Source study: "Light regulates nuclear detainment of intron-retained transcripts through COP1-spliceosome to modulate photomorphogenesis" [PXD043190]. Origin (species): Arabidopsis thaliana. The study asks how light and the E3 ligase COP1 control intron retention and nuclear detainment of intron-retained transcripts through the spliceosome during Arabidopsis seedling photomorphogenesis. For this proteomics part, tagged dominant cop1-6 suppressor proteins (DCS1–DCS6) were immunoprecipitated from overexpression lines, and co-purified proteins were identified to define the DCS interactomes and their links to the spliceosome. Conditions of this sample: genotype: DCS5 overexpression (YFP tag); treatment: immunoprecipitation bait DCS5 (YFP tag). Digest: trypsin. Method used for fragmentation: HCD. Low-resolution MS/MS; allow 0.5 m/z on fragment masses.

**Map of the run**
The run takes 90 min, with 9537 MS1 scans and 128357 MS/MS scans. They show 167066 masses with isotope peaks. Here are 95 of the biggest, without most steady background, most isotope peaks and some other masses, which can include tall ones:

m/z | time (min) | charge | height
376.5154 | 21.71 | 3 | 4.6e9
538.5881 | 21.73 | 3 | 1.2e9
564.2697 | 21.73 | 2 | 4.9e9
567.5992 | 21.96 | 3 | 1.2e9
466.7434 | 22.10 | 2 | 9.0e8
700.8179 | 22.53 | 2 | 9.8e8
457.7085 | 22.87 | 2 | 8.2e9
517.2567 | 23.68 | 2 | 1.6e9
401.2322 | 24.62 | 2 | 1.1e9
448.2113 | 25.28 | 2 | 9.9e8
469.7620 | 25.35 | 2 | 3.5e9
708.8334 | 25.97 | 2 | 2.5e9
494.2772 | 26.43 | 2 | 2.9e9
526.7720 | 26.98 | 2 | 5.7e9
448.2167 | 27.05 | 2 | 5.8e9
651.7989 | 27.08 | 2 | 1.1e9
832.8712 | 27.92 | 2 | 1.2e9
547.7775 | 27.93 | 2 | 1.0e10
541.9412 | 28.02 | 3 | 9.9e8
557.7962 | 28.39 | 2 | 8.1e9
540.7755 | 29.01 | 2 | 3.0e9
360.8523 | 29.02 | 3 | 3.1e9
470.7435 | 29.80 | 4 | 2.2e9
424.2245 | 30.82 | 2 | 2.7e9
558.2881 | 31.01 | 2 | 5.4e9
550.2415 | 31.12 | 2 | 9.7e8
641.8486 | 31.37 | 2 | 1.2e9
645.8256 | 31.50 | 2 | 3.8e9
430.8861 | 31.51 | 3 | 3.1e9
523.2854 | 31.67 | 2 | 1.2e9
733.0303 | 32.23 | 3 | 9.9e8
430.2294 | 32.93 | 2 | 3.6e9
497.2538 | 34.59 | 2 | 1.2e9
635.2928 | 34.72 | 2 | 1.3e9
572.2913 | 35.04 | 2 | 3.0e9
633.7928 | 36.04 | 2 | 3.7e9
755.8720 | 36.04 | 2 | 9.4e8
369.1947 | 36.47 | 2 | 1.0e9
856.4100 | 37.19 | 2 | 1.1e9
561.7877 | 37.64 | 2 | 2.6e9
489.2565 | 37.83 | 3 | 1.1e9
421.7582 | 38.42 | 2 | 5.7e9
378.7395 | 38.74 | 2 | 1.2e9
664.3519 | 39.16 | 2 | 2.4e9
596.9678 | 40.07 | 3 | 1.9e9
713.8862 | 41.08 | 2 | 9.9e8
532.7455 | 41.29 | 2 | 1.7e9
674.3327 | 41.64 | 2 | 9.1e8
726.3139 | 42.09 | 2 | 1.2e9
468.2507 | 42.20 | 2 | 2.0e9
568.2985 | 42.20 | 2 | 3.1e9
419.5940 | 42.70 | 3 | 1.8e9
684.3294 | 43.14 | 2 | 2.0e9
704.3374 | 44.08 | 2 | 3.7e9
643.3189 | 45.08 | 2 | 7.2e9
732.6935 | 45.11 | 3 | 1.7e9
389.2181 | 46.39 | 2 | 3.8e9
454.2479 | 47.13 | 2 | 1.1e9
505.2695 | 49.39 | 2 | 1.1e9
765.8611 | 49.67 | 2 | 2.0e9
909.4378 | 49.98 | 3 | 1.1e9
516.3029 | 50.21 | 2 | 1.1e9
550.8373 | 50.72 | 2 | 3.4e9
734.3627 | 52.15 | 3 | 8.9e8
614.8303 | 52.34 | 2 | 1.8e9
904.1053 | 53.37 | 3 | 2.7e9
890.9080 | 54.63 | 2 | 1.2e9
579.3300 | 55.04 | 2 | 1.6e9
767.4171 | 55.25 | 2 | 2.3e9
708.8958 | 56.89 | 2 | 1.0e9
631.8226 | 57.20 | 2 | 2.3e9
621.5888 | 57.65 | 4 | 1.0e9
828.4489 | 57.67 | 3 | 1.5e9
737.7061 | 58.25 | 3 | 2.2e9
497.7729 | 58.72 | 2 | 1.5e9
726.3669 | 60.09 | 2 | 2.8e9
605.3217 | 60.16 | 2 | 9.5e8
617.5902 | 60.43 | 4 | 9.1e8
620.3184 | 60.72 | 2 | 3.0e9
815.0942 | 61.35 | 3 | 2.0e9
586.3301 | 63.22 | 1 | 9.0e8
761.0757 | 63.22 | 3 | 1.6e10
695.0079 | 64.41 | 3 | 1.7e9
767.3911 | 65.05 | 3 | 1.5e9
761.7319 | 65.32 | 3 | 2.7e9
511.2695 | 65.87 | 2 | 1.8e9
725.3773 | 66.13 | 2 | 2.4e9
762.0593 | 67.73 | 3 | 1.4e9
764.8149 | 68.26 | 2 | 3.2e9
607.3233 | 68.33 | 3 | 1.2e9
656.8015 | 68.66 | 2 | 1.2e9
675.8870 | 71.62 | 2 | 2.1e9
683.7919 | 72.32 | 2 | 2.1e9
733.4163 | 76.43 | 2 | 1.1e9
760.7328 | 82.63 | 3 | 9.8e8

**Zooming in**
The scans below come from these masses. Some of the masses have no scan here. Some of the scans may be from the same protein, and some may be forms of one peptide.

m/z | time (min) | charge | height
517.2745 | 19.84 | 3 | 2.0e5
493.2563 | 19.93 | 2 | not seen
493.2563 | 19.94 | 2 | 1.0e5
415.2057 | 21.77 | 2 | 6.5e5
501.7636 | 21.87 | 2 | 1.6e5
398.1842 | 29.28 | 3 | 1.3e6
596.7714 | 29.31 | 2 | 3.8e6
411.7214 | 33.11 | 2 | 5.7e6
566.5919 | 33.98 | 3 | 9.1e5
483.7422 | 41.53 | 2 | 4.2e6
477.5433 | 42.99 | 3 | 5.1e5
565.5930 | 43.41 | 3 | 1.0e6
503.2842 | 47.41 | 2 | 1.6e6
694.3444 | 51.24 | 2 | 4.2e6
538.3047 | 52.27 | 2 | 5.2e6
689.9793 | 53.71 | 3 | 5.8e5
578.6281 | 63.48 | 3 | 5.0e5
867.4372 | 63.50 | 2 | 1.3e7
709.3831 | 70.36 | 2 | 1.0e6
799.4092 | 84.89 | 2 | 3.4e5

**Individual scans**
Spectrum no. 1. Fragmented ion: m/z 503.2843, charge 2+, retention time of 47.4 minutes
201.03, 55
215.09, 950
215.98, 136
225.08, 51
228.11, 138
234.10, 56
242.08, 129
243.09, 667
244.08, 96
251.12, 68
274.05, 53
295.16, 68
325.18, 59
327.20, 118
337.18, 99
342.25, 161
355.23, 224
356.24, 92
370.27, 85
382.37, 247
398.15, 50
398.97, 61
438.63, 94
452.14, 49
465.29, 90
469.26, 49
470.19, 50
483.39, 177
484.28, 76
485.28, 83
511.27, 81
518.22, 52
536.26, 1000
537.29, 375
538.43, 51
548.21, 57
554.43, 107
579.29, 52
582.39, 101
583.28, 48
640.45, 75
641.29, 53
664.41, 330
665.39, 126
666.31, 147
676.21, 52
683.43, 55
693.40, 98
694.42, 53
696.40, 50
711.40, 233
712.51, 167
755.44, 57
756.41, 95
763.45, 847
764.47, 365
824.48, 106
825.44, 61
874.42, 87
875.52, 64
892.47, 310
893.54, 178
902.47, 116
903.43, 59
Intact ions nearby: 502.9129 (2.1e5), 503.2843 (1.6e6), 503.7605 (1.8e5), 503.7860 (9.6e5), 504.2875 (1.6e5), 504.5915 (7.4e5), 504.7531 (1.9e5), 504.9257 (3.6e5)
Suggested sequence: LEVKPGSLY [very strong]
Source protein: F17A17.37 protein (ATHA2-1, Q9SFB1)
Assigned peaks: a2 (215.09), b2-H2O (225.08), b2 (243.09), y2 (295.16), b3 (342.25), y7++ or y3 (382.37), b4 (470.19), y5-H2O (518.22), y5 (536.26), y5 isotope (537.29), y6 (664.41), y6 isotope (665.39), a7 (683.43), b7-H2O (693.40), b7 (711.40), y7 (763.45), y7 isotope (764.47), b8 (824.48), b8 isotope (825.44), y8-H2O (874.42), y8 (892.47), y8 isotope (893.54)

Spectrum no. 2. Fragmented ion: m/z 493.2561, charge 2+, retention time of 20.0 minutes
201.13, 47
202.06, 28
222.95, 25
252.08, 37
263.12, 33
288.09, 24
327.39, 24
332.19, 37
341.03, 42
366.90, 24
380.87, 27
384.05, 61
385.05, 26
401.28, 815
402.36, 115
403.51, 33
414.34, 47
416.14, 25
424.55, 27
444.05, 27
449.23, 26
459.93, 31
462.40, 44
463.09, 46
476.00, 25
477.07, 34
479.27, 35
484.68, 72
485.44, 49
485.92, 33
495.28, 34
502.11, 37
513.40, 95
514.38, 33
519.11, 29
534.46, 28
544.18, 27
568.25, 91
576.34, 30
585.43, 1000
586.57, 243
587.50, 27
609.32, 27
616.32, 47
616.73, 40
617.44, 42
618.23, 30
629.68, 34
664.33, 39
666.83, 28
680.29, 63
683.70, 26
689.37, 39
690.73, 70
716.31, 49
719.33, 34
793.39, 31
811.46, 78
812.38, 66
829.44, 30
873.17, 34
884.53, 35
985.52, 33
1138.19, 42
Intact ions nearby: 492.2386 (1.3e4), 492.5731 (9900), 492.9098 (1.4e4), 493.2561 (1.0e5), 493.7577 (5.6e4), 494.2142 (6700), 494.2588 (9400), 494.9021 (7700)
Suggested sequence: RLAEDPER [very strong]
Source protein: Protein PLASTID TRANSCRIPTIONALLY ACTIVE 14 (PTAC14, Q84JF5)
Assigned peaks: y3 (401.28), y3 isotope (402.36), b5-NH3 (568.25), b5 (585.43), b5 isotope (586.57), b6-H2O (664.33), y6 (716.31), b7-H2O (793.39), y7 (829.44)

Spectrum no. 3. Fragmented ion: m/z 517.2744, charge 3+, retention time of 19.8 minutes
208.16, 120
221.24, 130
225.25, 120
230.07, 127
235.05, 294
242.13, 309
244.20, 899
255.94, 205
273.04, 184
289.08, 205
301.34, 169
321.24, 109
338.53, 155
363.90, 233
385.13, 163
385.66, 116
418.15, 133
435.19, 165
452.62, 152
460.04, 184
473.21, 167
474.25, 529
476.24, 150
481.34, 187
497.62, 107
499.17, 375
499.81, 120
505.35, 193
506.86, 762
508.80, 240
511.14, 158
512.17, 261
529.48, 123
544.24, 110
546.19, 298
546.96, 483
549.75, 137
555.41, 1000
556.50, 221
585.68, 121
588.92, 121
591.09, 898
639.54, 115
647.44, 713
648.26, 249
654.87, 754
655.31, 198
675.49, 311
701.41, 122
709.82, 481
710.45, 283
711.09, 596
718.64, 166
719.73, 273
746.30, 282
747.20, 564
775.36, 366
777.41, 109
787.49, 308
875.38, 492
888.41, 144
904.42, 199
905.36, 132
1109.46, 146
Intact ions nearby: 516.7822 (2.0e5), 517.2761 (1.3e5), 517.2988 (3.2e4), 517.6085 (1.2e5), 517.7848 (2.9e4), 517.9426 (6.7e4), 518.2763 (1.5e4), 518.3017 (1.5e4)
Suggested sequence: LQKAPHEVTQENR [very strong]
Source protein: Exportin-2 (CAS, Q9ZPY7)
Assigned peaks: b4++ (221.24), b2 (242.13), y2 (289.08), b6++ or y8+++ (338.53), y3 (418.15), y8++ (506.86), y4 (546.19), y9++ (555.41), y10++ (591.09), y5 (647.44), y5 isotope (648.26), y11++ (654.87), b6 (675.49), y6 (746.30), y7 (875.38), y9 (1109.46)

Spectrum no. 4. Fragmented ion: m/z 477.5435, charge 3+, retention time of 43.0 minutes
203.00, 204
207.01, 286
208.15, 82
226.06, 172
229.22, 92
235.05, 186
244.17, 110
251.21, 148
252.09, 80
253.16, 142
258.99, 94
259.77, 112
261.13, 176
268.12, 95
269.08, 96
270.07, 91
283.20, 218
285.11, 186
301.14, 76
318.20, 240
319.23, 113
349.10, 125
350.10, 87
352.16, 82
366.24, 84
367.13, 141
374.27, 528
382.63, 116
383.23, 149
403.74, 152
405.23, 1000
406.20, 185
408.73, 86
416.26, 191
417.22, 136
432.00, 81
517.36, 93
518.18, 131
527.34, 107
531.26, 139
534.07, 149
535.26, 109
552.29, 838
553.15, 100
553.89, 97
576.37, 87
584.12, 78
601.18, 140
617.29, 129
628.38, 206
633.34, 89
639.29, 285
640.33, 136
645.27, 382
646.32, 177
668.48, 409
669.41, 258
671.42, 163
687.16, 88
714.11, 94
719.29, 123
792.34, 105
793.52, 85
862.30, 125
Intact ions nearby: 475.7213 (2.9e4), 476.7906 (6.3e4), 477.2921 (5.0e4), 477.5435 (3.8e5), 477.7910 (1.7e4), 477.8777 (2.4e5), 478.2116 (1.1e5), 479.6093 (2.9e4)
Suggested sequence: FMHDNFSFSGNK [very strong]
Source protein: Uncharacterized protein (C24_LOCUS13173, A0A5S9XDM0)
Assigned peaks: y2-NH3 (244.17), y2 (261.13), y3-NH3 (301.14), y3 (318.20), y4 (405.23), y4 isotope (406.20), b3 (416.26), b4 (531.26), y5 (552.29), y5 isotope (553.15), a5 (617.29), y6 (639.29), y6 isotope (640.33), b5 (645.27), b5 isotope (646.32), b6 (792.34)

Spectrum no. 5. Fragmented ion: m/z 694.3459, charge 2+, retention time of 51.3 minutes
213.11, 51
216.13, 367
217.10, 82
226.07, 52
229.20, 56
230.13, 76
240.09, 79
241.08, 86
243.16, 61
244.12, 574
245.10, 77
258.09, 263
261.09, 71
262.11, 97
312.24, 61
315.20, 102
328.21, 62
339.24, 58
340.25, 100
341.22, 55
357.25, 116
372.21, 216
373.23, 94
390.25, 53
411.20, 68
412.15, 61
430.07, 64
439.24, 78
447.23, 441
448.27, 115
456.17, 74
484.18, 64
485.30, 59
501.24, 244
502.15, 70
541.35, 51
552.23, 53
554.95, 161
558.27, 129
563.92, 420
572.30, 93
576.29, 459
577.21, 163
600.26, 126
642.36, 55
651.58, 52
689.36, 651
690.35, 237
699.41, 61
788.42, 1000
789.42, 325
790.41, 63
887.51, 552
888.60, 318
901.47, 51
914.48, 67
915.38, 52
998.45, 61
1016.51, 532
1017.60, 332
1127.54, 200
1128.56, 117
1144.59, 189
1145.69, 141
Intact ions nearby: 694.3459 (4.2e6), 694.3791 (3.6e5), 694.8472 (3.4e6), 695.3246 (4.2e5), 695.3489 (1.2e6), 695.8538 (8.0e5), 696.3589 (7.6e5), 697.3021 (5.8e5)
Suggested sequence: GWQEVVIEGQDK [very strong]
Source protein: PsbP-like protein 1, chloroplastic (PPL1, P82538)
Assigned peaks: a2 (216.13), b2-H2O (226.07), b2 (244.12), y2 (262.11), b3 (372.21), y3 (390.25), y4 (447.23), y4 isotope (448.27), b4-NH3 (484.18), b4 (501.24), b4 isotope (502.15), y5-H2O (558.27), a5 (572.30), y5 (576.29), y5 isotope (577.21), b5 (600.26), y6 (689.36), y6 isotope (690.35), b6 (699.41), y7 (788.42), y7 isotope (789.42), y8 (887.51), y8 isotope (888.60), y9 (1016.51), y9 isotope (1017.60), y10-NH3 (1127.54), y10-NH3 isotope (1128.56), y10 (1144.59), y10 isotope (1145.69)

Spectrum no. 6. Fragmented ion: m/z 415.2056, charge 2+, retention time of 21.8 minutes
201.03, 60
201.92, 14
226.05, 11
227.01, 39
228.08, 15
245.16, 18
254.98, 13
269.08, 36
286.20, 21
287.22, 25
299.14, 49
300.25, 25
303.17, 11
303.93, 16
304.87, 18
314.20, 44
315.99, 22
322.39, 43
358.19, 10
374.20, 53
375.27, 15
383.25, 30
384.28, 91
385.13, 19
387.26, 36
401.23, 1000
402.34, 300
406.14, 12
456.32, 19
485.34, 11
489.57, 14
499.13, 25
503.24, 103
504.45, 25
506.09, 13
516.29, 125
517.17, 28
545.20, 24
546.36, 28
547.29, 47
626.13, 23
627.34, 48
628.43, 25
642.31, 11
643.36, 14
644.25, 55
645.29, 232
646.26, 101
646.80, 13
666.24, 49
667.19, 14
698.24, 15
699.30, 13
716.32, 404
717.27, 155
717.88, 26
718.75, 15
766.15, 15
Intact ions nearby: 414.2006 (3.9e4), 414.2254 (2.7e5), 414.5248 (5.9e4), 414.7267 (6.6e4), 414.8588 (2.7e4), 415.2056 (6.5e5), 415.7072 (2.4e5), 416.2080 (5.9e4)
Suggested sequence: LAEDPER [very strong]
Source protein: Protein PLASTID TRANSCRIPTIONALLY ACTIVE 14 (PTAC14, Q84JF5)
Assigned peaks: y2-NH3 (287.22), b3 (314.20), y3-H2O (383.25), y3-NH3 (384.28), y3-NH3 isotope (385.13), y3 (401.23), y3 isotope (402.34), y4-NH3 (499.13), y4 (516.29), y4 isotope (517.17), y5 (645.29), y5 isotope (646.26), y6 (716.32), y6 isotope (717.27)

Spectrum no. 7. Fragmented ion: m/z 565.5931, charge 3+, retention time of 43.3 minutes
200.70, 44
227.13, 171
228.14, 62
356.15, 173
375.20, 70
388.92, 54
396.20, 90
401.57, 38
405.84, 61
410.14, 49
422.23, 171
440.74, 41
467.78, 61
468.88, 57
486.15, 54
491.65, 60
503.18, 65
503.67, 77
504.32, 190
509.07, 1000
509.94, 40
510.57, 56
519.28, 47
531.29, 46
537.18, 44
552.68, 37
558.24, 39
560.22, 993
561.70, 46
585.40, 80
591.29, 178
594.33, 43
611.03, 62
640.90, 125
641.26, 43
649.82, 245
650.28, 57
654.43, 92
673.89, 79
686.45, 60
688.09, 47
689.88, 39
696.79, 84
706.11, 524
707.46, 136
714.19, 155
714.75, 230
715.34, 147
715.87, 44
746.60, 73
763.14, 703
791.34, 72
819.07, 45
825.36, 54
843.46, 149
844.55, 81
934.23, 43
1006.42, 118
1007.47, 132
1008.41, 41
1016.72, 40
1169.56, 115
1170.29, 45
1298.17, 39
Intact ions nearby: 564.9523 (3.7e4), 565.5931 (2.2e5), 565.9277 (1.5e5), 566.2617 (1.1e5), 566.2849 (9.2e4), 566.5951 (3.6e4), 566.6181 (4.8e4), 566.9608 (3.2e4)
Suggested sequence: GLPEEYYHDSELSR [very strong]
Source protein: Protein PLASTID TRANSCRIPTIONALLY ACTIVE 14 (PTAC14, Q84JF5)
Assigned peaks: y3 (375.20), y7++ (422.23), y8++ (503.67), y4 (504.32), y12+++ (509.07), b9++ (552.68), y9++ (585.40), y5 (591.29), y10-H2O++ (640.90), y10++ (649.82), y6 or y11-NH3++ (706.11), y11++ (714.75), y12++ (763.14), y7-H2O (825.36), y7 (843.46), y7 isotope (844.55), y8 (1006.42), y9 (1169.56)

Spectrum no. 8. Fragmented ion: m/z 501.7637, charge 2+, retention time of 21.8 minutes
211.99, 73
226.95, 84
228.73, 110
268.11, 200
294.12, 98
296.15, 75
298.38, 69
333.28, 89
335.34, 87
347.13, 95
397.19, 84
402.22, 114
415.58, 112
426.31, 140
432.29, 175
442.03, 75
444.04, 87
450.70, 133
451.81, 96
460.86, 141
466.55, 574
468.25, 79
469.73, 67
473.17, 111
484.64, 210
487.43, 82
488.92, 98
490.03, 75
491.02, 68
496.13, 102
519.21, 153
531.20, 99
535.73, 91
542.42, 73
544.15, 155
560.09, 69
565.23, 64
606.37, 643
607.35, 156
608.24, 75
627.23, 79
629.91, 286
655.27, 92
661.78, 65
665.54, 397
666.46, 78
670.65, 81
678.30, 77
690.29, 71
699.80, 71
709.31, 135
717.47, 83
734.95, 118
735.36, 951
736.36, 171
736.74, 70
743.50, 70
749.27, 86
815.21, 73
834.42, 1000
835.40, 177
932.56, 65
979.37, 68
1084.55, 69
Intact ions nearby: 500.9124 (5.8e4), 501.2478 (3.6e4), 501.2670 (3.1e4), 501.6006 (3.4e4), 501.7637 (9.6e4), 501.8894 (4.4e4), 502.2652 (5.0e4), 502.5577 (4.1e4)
Suggested sequence: APVESSGTVR [very strong]
Source protein: non-specific serine/threonine protein kinase (AT9943_LOCUS11097, A0A7G2EMS4)
Assigned peaks: b3 (268.11), b4 (397.19), y4 (432.29), y9++ (466.55), y5 (519.21), y6 (606.37), y6 isotope (607.35), y7 (735.36), y7 isotope (736.36), y8 (834.42), y8 isotope (835.40)

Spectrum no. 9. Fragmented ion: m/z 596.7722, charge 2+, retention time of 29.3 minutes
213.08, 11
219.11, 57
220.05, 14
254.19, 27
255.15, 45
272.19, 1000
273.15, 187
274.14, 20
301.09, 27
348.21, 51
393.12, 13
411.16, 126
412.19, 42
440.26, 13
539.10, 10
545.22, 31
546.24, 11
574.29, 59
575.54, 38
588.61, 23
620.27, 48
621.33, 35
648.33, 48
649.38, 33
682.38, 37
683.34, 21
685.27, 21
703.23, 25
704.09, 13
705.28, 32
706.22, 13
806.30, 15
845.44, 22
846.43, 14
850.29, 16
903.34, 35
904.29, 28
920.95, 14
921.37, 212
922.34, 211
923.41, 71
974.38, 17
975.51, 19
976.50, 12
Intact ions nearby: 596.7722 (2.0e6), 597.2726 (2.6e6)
Suggested sequence: AFEYHGTDPR [very strong]
Source protein: Flavone 3'-O-methyltransferase 1 (OMT1, Q9FK25)
Assigned peaks: b2 (219.11), y2-H2O (254.19), y2-NH3 (255.15), y2 (272.19), b3 (348.21), y5 (545.22), y5 isotope (546.24), a5 (620.27), b5 (648.33), y6 (682.38), y6 isotope (683.34), b6 (705.28), b6 isotope (706.22), y7 (845.44), y7 isotope (846.43), b8-H2O (903.34), b8 (921.37)

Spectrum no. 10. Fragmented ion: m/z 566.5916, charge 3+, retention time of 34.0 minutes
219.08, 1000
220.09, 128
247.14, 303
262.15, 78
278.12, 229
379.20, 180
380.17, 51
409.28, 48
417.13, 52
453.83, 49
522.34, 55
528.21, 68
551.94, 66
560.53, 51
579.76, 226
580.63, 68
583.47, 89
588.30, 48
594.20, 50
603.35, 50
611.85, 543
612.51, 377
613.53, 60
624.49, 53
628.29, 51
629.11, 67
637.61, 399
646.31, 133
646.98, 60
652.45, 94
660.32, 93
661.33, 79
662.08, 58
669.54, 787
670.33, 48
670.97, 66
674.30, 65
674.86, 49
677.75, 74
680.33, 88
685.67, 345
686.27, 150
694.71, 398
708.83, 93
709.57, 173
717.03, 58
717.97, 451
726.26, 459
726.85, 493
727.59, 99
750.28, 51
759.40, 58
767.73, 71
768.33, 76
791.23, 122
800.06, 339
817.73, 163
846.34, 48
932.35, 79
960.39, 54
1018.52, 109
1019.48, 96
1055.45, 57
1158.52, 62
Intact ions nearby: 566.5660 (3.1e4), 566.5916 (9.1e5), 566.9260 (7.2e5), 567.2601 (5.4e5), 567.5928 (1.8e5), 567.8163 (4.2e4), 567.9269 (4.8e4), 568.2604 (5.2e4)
Suggested sequence: VFNN[Deamidated]GM[Oxidation]SNHSTITMK [moderate]; else VFNNGM[Oxidation]SN[Deamidated]HSTITMK [very weak]
The peaks do not settle the modification site.
Source protein: Flavone 3'-O-methyltransferase 1 (OMT1, Q9FK25)
Assigned peaks (first sequence): a2 (219.08), b2 (247.14), y2 (278.12), y3 (379.20), y3 isotope (380.17), y7++ (409.28), y10++ (583.47), y11++ (611.85), b12++ or y12-H2O++ (660.32), y12++ (669.54), y6 (680.33), y13++ (726.26), b7-NH3 (750.28), y14++ (800.06), y9 (1018.52)

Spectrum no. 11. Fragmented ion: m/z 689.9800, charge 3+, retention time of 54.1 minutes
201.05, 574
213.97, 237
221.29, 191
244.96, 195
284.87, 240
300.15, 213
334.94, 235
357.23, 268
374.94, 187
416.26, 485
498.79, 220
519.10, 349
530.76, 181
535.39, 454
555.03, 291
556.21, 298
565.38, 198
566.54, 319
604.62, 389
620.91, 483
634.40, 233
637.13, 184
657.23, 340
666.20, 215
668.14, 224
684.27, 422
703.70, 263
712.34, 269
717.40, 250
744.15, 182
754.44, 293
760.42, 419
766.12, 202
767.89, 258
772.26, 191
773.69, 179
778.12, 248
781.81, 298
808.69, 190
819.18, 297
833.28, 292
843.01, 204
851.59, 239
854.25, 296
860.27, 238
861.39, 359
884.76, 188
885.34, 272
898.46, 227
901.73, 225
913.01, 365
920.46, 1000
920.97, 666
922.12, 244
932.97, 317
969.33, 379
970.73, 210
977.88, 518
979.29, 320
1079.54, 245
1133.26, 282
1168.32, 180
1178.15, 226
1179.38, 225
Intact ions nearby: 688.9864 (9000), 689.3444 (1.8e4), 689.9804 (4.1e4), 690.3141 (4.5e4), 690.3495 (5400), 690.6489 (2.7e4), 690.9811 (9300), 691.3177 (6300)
Suggested sequence: no peptide assigned

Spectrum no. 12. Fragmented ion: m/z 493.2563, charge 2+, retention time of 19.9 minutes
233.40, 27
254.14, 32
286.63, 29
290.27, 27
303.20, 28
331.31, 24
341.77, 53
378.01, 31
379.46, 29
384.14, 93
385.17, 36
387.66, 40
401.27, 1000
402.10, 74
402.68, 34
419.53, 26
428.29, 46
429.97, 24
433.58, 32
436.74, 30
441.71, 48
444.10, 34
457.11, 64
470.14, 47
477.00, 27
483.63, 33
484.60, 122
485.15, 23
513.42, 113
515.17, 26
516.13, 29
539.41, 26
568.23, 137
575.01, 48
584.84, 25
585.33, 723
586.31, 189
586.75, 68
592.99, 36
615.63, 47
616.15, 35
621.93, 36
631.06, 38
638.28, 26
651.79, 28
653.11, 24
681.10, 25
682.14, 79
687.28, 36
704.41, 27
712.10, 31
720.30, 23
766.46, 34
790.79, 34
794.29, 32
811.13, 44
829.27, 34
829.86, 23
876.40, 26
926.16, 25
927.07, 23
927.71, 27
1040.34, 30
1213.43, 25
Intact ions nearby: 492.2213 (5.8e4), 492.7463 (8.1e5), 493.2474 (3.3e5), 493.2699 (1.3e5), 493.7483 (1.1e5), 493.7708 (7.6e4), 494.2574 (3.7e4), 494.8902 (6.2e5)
The same precursor as scan 2 and at about the same time. Shared peaks include that scan's b5, y3 and y7.
Suggested sequence: RLAEDPER [strong]
Source protein: Protein PLASTID TRANSCRIPTIONALLY ACTIVE 14 (PTAC14, Q84JF5)
Assigned peaks: y3-NH3 (384.14), y3 (401.27), y3 isotope (402.10), b4 (470.14), y4 (516.13), b5-NH3 (568.23), b5 (585.33), b5 isotope (586.31), b6 (682.14), b7-NH3 (794.29), y7 (829.27)

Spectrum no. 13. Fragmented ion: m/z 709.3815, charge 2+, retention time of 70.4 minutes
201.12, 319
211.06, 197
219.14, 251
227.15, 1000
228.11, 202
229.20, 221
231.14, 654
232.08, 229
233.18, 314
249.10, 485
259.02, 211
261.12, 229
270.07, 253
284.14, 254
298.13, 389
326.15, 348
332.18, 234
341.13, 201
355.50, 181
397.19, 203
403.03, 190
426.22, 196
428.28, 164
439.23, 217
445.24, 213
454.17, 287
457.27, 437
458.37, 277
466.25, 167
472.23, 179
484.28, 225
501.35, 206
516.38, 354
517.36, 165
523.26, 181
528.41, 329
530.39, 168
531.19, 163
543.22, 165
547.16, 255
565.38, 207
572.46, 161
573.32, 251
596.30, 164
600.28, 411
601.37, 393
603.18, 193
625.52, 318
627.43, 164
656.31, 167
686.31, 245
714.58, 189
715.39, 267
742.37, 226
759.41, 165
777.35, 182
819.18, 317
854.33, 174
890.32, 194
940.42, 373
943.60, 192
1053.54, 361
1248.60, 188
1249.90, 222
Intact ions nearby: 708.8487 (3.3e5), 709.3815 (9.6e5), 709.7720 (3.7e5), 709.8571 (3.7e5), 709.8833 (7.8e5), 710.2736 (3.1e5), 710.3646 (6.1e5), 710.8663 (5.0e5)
Suggested sequence: STVGTPAYIAPEVL [weak]
Source protein: Serine/threonine-protein kinase SRK2I (SRK2I, Q39193) (or a close relative), if the peptide is right
Assigned peaks: y2 (231.14), b3-H2O (270.07), b5-H2O (428.28), y4-H2O (439.23), y4 (457.27), y5 (528.41), b6 (543.22), b7-H2O (596.30), b8-H2O (759.41), b8 (777.35), b9 (890.32), b10-H2O (943.60)

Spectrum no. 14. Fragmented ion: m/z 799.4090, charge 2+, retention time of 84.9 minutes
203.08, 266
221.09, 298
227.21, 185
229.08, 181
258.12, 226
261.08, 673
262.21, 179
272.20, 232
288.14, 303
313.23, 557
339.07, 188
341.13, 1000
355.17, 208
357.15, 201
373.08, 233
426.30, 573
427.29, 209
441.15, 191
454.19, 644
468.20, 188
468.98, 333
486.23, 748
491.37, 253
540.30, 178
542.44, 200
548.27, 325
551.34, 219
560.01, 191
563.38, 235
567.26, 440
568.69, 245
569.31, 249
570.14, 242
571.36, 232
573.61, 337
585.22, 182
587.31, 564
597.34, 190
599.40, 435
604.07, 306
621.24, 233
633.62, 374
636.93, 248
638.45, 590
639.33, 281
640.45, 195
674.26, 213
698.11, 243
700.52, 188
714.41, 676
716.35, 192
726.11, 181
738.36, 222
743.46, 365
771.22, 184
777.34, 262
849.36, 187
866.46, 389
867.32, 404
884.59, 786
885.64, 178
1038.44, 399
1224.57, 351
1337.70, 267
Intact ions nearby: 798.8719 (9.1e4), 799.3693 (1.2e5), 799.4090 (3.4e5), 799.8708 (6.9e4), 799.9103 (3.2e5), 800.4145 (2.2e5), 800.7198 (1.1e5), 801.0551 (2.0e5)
Suggested sequence: QEDLTSPLPGWIIE [very strong]
Source protein: F17A17.37 protein (ATHA2-1, Q9SFB1)
Assigned peaks: b2 (258.12), y2 (261.08), b3-H2O (355.17), b3 (373.08), b4-H2O (468.20), b4 (486.23), b5-H2O (569.31), b5 (587.31), b6 (674.26), y6 (714.41), b7 (771.22), b8-H2O (866.46), b8 (884.59), b8 isotope (885.64), b10 (1038.44), b11 (1224.57), b12 (1337.70)

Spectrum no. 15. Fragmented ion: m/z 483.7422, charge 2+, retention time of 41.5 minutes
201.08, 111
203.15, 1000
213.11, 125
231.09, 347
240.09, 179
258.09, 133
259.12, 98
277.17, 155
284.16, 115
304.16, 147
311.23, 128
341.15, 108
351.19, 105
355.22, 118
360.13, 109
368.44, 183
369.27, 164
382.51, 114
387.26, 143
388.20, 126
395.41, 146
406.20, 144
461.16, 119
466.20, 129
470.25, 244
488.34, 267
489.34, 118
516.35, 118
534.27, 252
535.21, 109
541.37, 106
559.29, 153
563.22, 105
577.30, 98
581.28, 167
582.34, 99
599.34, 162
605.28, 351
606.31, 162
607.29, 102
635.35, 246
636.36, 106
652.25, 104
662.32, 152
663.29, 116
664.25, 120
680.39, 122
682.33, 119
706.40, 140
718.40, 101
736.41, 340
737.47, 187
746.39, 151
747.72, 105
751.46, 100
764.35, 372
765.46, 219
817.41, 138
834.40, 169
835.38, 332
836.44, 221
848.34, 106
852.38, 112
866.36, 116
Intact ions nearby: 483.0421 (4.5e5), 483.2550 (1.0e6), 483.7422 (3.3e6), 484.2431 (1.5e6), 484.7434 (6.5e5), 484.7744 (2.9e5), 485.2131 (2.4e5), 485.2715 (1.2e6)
Suggested sequence: TEKEFEAL [strong]
Source protein: Flavone 3'-O-methyltransferase 1 (OMT1, Q9FK25)
Assigned peaks: y2 or a2 (203.15), b2-H2O (213.11), b2 (231.09), b3-H2O (341.15), b4-H2O (470.25), b5 (635.35), b5 isotope (636.36), y6-H2O (718.40), y6 (736.41), y6 isotope (737.47), b6-H2O (746.39), b6 (764.35), b6 isotope (765.46), b7-H2O (817.41), b7 (835.38), b7 isotope (836.44)

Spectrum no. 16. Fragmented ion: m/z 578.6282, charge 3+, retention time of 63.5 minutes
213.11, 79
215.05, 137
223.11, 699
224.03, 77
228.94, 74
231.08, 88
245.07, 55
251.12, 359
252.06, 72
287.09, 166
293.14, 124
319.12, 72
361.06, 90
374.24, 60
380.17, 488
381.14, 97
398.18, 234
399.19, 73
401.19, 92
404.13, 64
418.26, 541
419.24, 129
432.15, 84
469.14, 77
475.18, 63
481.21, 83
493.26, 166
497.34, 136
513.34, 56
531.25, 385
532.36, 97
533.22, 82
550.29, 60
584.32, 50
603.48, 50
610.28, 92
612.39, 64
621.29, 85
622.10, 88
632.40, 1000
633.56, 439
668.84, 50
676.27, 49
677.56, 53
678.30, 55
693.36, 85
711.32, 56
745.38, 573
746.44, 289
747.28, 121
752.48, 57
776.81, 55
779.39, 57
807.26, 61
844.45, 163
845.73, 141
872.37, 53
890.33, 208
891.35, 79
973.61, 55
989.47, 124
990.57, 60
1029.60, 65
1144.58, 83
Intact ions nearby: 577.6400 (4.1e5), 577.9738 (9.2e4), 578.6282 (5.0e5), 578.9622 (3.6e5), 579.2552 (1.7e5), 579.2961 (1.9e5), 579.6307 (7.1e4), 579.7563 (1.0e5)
Suggested sequence: SYELPDGQVITIGGER [very strong]
Source protein: Actin-11 (ACT11, P53496)
Assigned peaks: a2 (223.11), b2 (251.12), y2-NH3 (287.09), y3 (361.06), b3 (380.17), b3 isotope (381.14), y4-NH3 (401.19), y4 (418.26), y4 isotope (419.24), b4-H2O (475.18), b4 (493.26), y5-H2O (513.34), y5 (531.25), y5 isotope (532.36), y12-H2O++ (612.39), y12++ (621.29), y6 (632.40), y6 isotope (633.56), y13-H2O++ (668.84), y7 (745.38), y7 isotope (746.44), y8 (844.45), b8-H2O (872.37), b8 (890.33), b8 isotope (891.35), b9 (989.47), b9 isotope (990.57), y10 (1029.60), y11 (1144.58)

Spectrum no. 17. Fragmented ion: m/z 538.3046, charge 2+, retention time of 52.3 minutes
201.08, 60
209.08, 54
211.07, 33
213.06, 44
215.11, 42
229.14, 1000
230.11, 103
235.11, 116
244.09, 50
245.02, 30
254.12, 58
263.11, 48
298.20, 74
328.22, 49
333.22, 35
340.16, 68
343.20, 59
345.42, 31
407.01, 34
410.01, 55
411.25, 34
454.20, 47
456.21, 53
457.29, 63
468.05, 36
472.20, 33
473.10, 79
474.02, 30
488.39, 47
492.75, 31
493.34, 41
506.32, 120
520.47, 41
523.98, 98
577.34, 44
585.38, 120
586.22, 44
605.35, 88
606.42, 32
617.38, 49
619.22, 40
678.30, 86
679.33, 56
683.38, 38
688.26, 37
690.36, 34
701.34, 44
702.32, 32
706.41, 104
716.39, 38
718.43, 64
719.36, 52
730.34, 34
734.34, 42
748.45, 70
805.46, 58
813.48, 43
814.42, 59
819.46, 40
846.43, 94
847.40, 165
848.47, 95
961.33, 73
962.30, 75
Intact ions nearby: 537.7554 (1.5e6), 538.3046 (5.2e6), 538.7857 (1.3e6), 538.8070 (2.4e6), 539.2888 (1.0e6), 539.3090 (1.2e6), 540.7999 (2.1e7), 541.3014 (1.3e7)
Suggested sequence: VYKDVIEPL [very strong]
Source protein: PsbP-like protein 1, chloroplastic (PPL1, P82538)
Assigned peaks: y2 (229.14), a2 (235.11), b2 (263.11), y3-H2O (340.16), b4 (506.32), a5 (577.34), b5 (605.35), b5 isotope (606.42), b6-NH3 (701.34), b6 (718.43), y7 (813.48), a7 (819.46), b7 (847.40), b7 isotope (848.47)

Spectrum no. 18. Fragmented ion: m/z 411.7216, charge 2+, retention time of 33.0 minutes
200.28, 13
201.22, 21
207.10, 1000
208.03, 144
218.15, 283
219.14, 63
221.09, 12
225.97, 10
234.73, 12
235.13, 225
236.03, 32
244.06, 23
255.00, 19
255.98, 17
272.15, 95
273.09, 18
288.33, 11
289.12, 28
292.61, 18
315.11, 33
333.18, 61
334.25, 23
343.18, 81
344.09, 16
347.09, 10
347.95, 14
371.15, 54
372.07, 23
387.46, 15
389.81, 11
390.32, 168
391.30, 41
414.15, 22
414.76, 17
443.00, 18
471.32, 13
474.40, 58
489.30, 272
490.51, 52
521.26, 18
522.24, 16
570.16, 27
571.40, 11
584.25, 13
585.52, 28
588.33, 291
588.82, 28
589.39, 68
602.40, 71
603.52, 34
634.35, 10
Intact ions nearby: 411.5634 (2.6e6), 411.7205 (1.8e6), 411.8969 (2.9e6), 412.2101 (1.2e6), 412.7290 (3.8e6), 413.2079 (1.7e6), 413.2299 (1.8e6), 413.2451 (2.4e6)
Suggested sequence: SFVVGDAK [very strong]
Source protein: F17A17.37 protein (ATHA2-1, Q9SFB1)
Assigned peaks: y2-NH3 (201.22), a2 (207.10), y2 (218.15), b2 (235.13), y3-H2O (315.11), y3 (333.18), b3 (334.25), y4 (390.32), y4 isotope (391.30), y5 (489.30), y6 (588.33)

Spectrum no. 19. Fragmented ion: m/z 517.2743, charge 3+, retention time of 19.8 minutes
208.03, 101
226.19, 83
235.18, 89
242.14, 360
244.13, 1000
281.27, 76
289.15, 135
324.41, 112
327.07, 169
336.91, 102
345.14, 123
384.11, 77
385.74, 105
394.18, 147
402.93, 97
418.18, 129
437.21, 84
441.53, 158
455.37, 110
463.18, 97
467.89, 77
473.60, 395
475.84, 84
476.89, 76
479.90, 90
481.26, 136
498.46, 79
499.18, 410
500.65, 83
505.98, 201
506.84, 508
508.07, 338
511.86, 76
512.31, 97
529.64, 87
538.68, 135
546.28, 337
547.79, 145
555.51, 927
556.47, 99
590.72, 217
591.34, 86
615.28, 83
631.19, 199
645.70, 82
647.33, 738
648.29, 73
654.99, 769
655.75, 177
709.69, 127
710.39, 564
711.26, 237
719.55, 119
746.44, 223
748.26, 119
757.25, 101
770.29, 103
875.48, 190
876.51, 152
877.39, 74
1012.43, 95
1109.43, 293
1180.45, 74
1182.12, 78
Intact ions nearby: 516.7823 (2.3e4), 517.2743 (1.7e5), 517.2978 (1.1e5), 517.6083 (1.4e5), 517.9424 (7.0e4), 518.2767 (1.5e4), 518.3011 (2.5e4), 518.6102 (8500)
The same precursor as scan 3 and at about the same time. Shared peaks include scan 3's y5, y6, y7, y8++, y9, y9++, y10++ and y11++.
Suggested sequence: LQKAPHEVTQENR [very strong]
Source protein: Exportin-2 (CAS, Q9ZPY7)
Assigned peaks: b2 (242.14), y2 (289.15), y5++ (324.41), b7++ (402.93), y3 (418.18), y11+++ (437.21), y12+++ (479.90), y8++ (506.84), y4 (546.28), y9++ (555.51), y10++ (590.72), y5 (647.33), y5 isotope (648.29), y11++ (654.99), y6 (746.44), y7 (875.48), y8 (1012.43), y9 (1109.43), y10 (1180.45)

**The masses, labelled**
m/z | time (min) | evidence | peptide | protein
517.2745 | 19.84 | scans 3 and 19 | LQKAPHEVTQENR | CAS
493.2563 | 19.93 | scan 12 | RLAEDPER | PTAC14
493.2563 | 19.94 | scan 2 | RLAEDPER | PTAC14
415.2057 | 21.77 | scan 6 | LAEDPER | PTAC14
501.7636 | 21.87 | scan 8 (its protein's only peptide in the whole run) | APVESSGTVR | non-specific serine/threonine protein kinase (A0A7G2EMS4) (rests on one peptide)
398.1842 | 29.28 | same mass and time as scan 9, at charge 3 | AFEYHGTDPR | OMT1
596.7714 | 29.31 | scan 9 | AFEYHGTDPR | OMT1
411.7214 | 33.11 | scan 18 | SFVVGDAK | ATHA2-1
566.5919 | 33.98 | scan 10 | VFNN[Deamidated]GM[Oxidation]SNHSTITMK (site uncertain) | OMT1
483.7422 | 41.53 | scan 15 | TEKEFEAL | OMT1
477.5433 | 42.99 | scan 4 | FMHDNFSFSGNK | Uncharacterized protein (A0A5S9XDM0)
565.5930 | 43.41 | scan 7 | GLPEEYYHDSELSR | PTAC14
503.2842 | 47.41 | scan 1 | LEVKPGSLY | ATHA2-1
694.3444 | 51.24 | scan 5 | GWQEVVIEGQDK | PPL1
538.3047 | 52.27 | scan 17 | VYKDVIEPL | PPL1
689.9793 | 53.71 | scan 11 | unassigned | -
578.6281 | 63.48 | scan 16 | SYELPDGQVITIGGER | ACT11
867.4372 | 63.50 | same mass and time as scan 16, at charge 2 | SYELPDGQVITIGGER | ACT11
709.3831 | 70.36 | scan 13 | STVGTPAYIAPEVL (uncertain) | SRK2I (or a close relative), if the peptide is right
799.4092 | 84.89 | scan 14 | QEDLTSPLPGWIIE | ATHA2-1

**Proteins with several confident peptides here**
- Scans 1, 14 and 18: 3 peptides of F17A17.37 protein (ATHA2-1, Q9SFB1). These scans cover residues 98-106, 221-234 and 281-288 of its 365 residues.
- Scans 2, 6, 7 and 12: 3 peptides of Protein PLASTID TRANSCRIPTIONALLY ACTIVE 14 (PTAC14, Q84JF5). These scans cover residues 242-249 and 370-383 of its 483 residues.
- Scans 5 and 17: 2 peptides of PsbP-like protein 1, chloroplastic (PPL1, P82538). These scans cover residues 98-118 of its 230 residues.
- Scans 9, 10 and 15: 3 peptides of Flavone 3'-O-methyltransferase 1 (OMT1, Q9FK25). These scans cover residues 160-169, 173-187 and 329-336 of its 363 residues.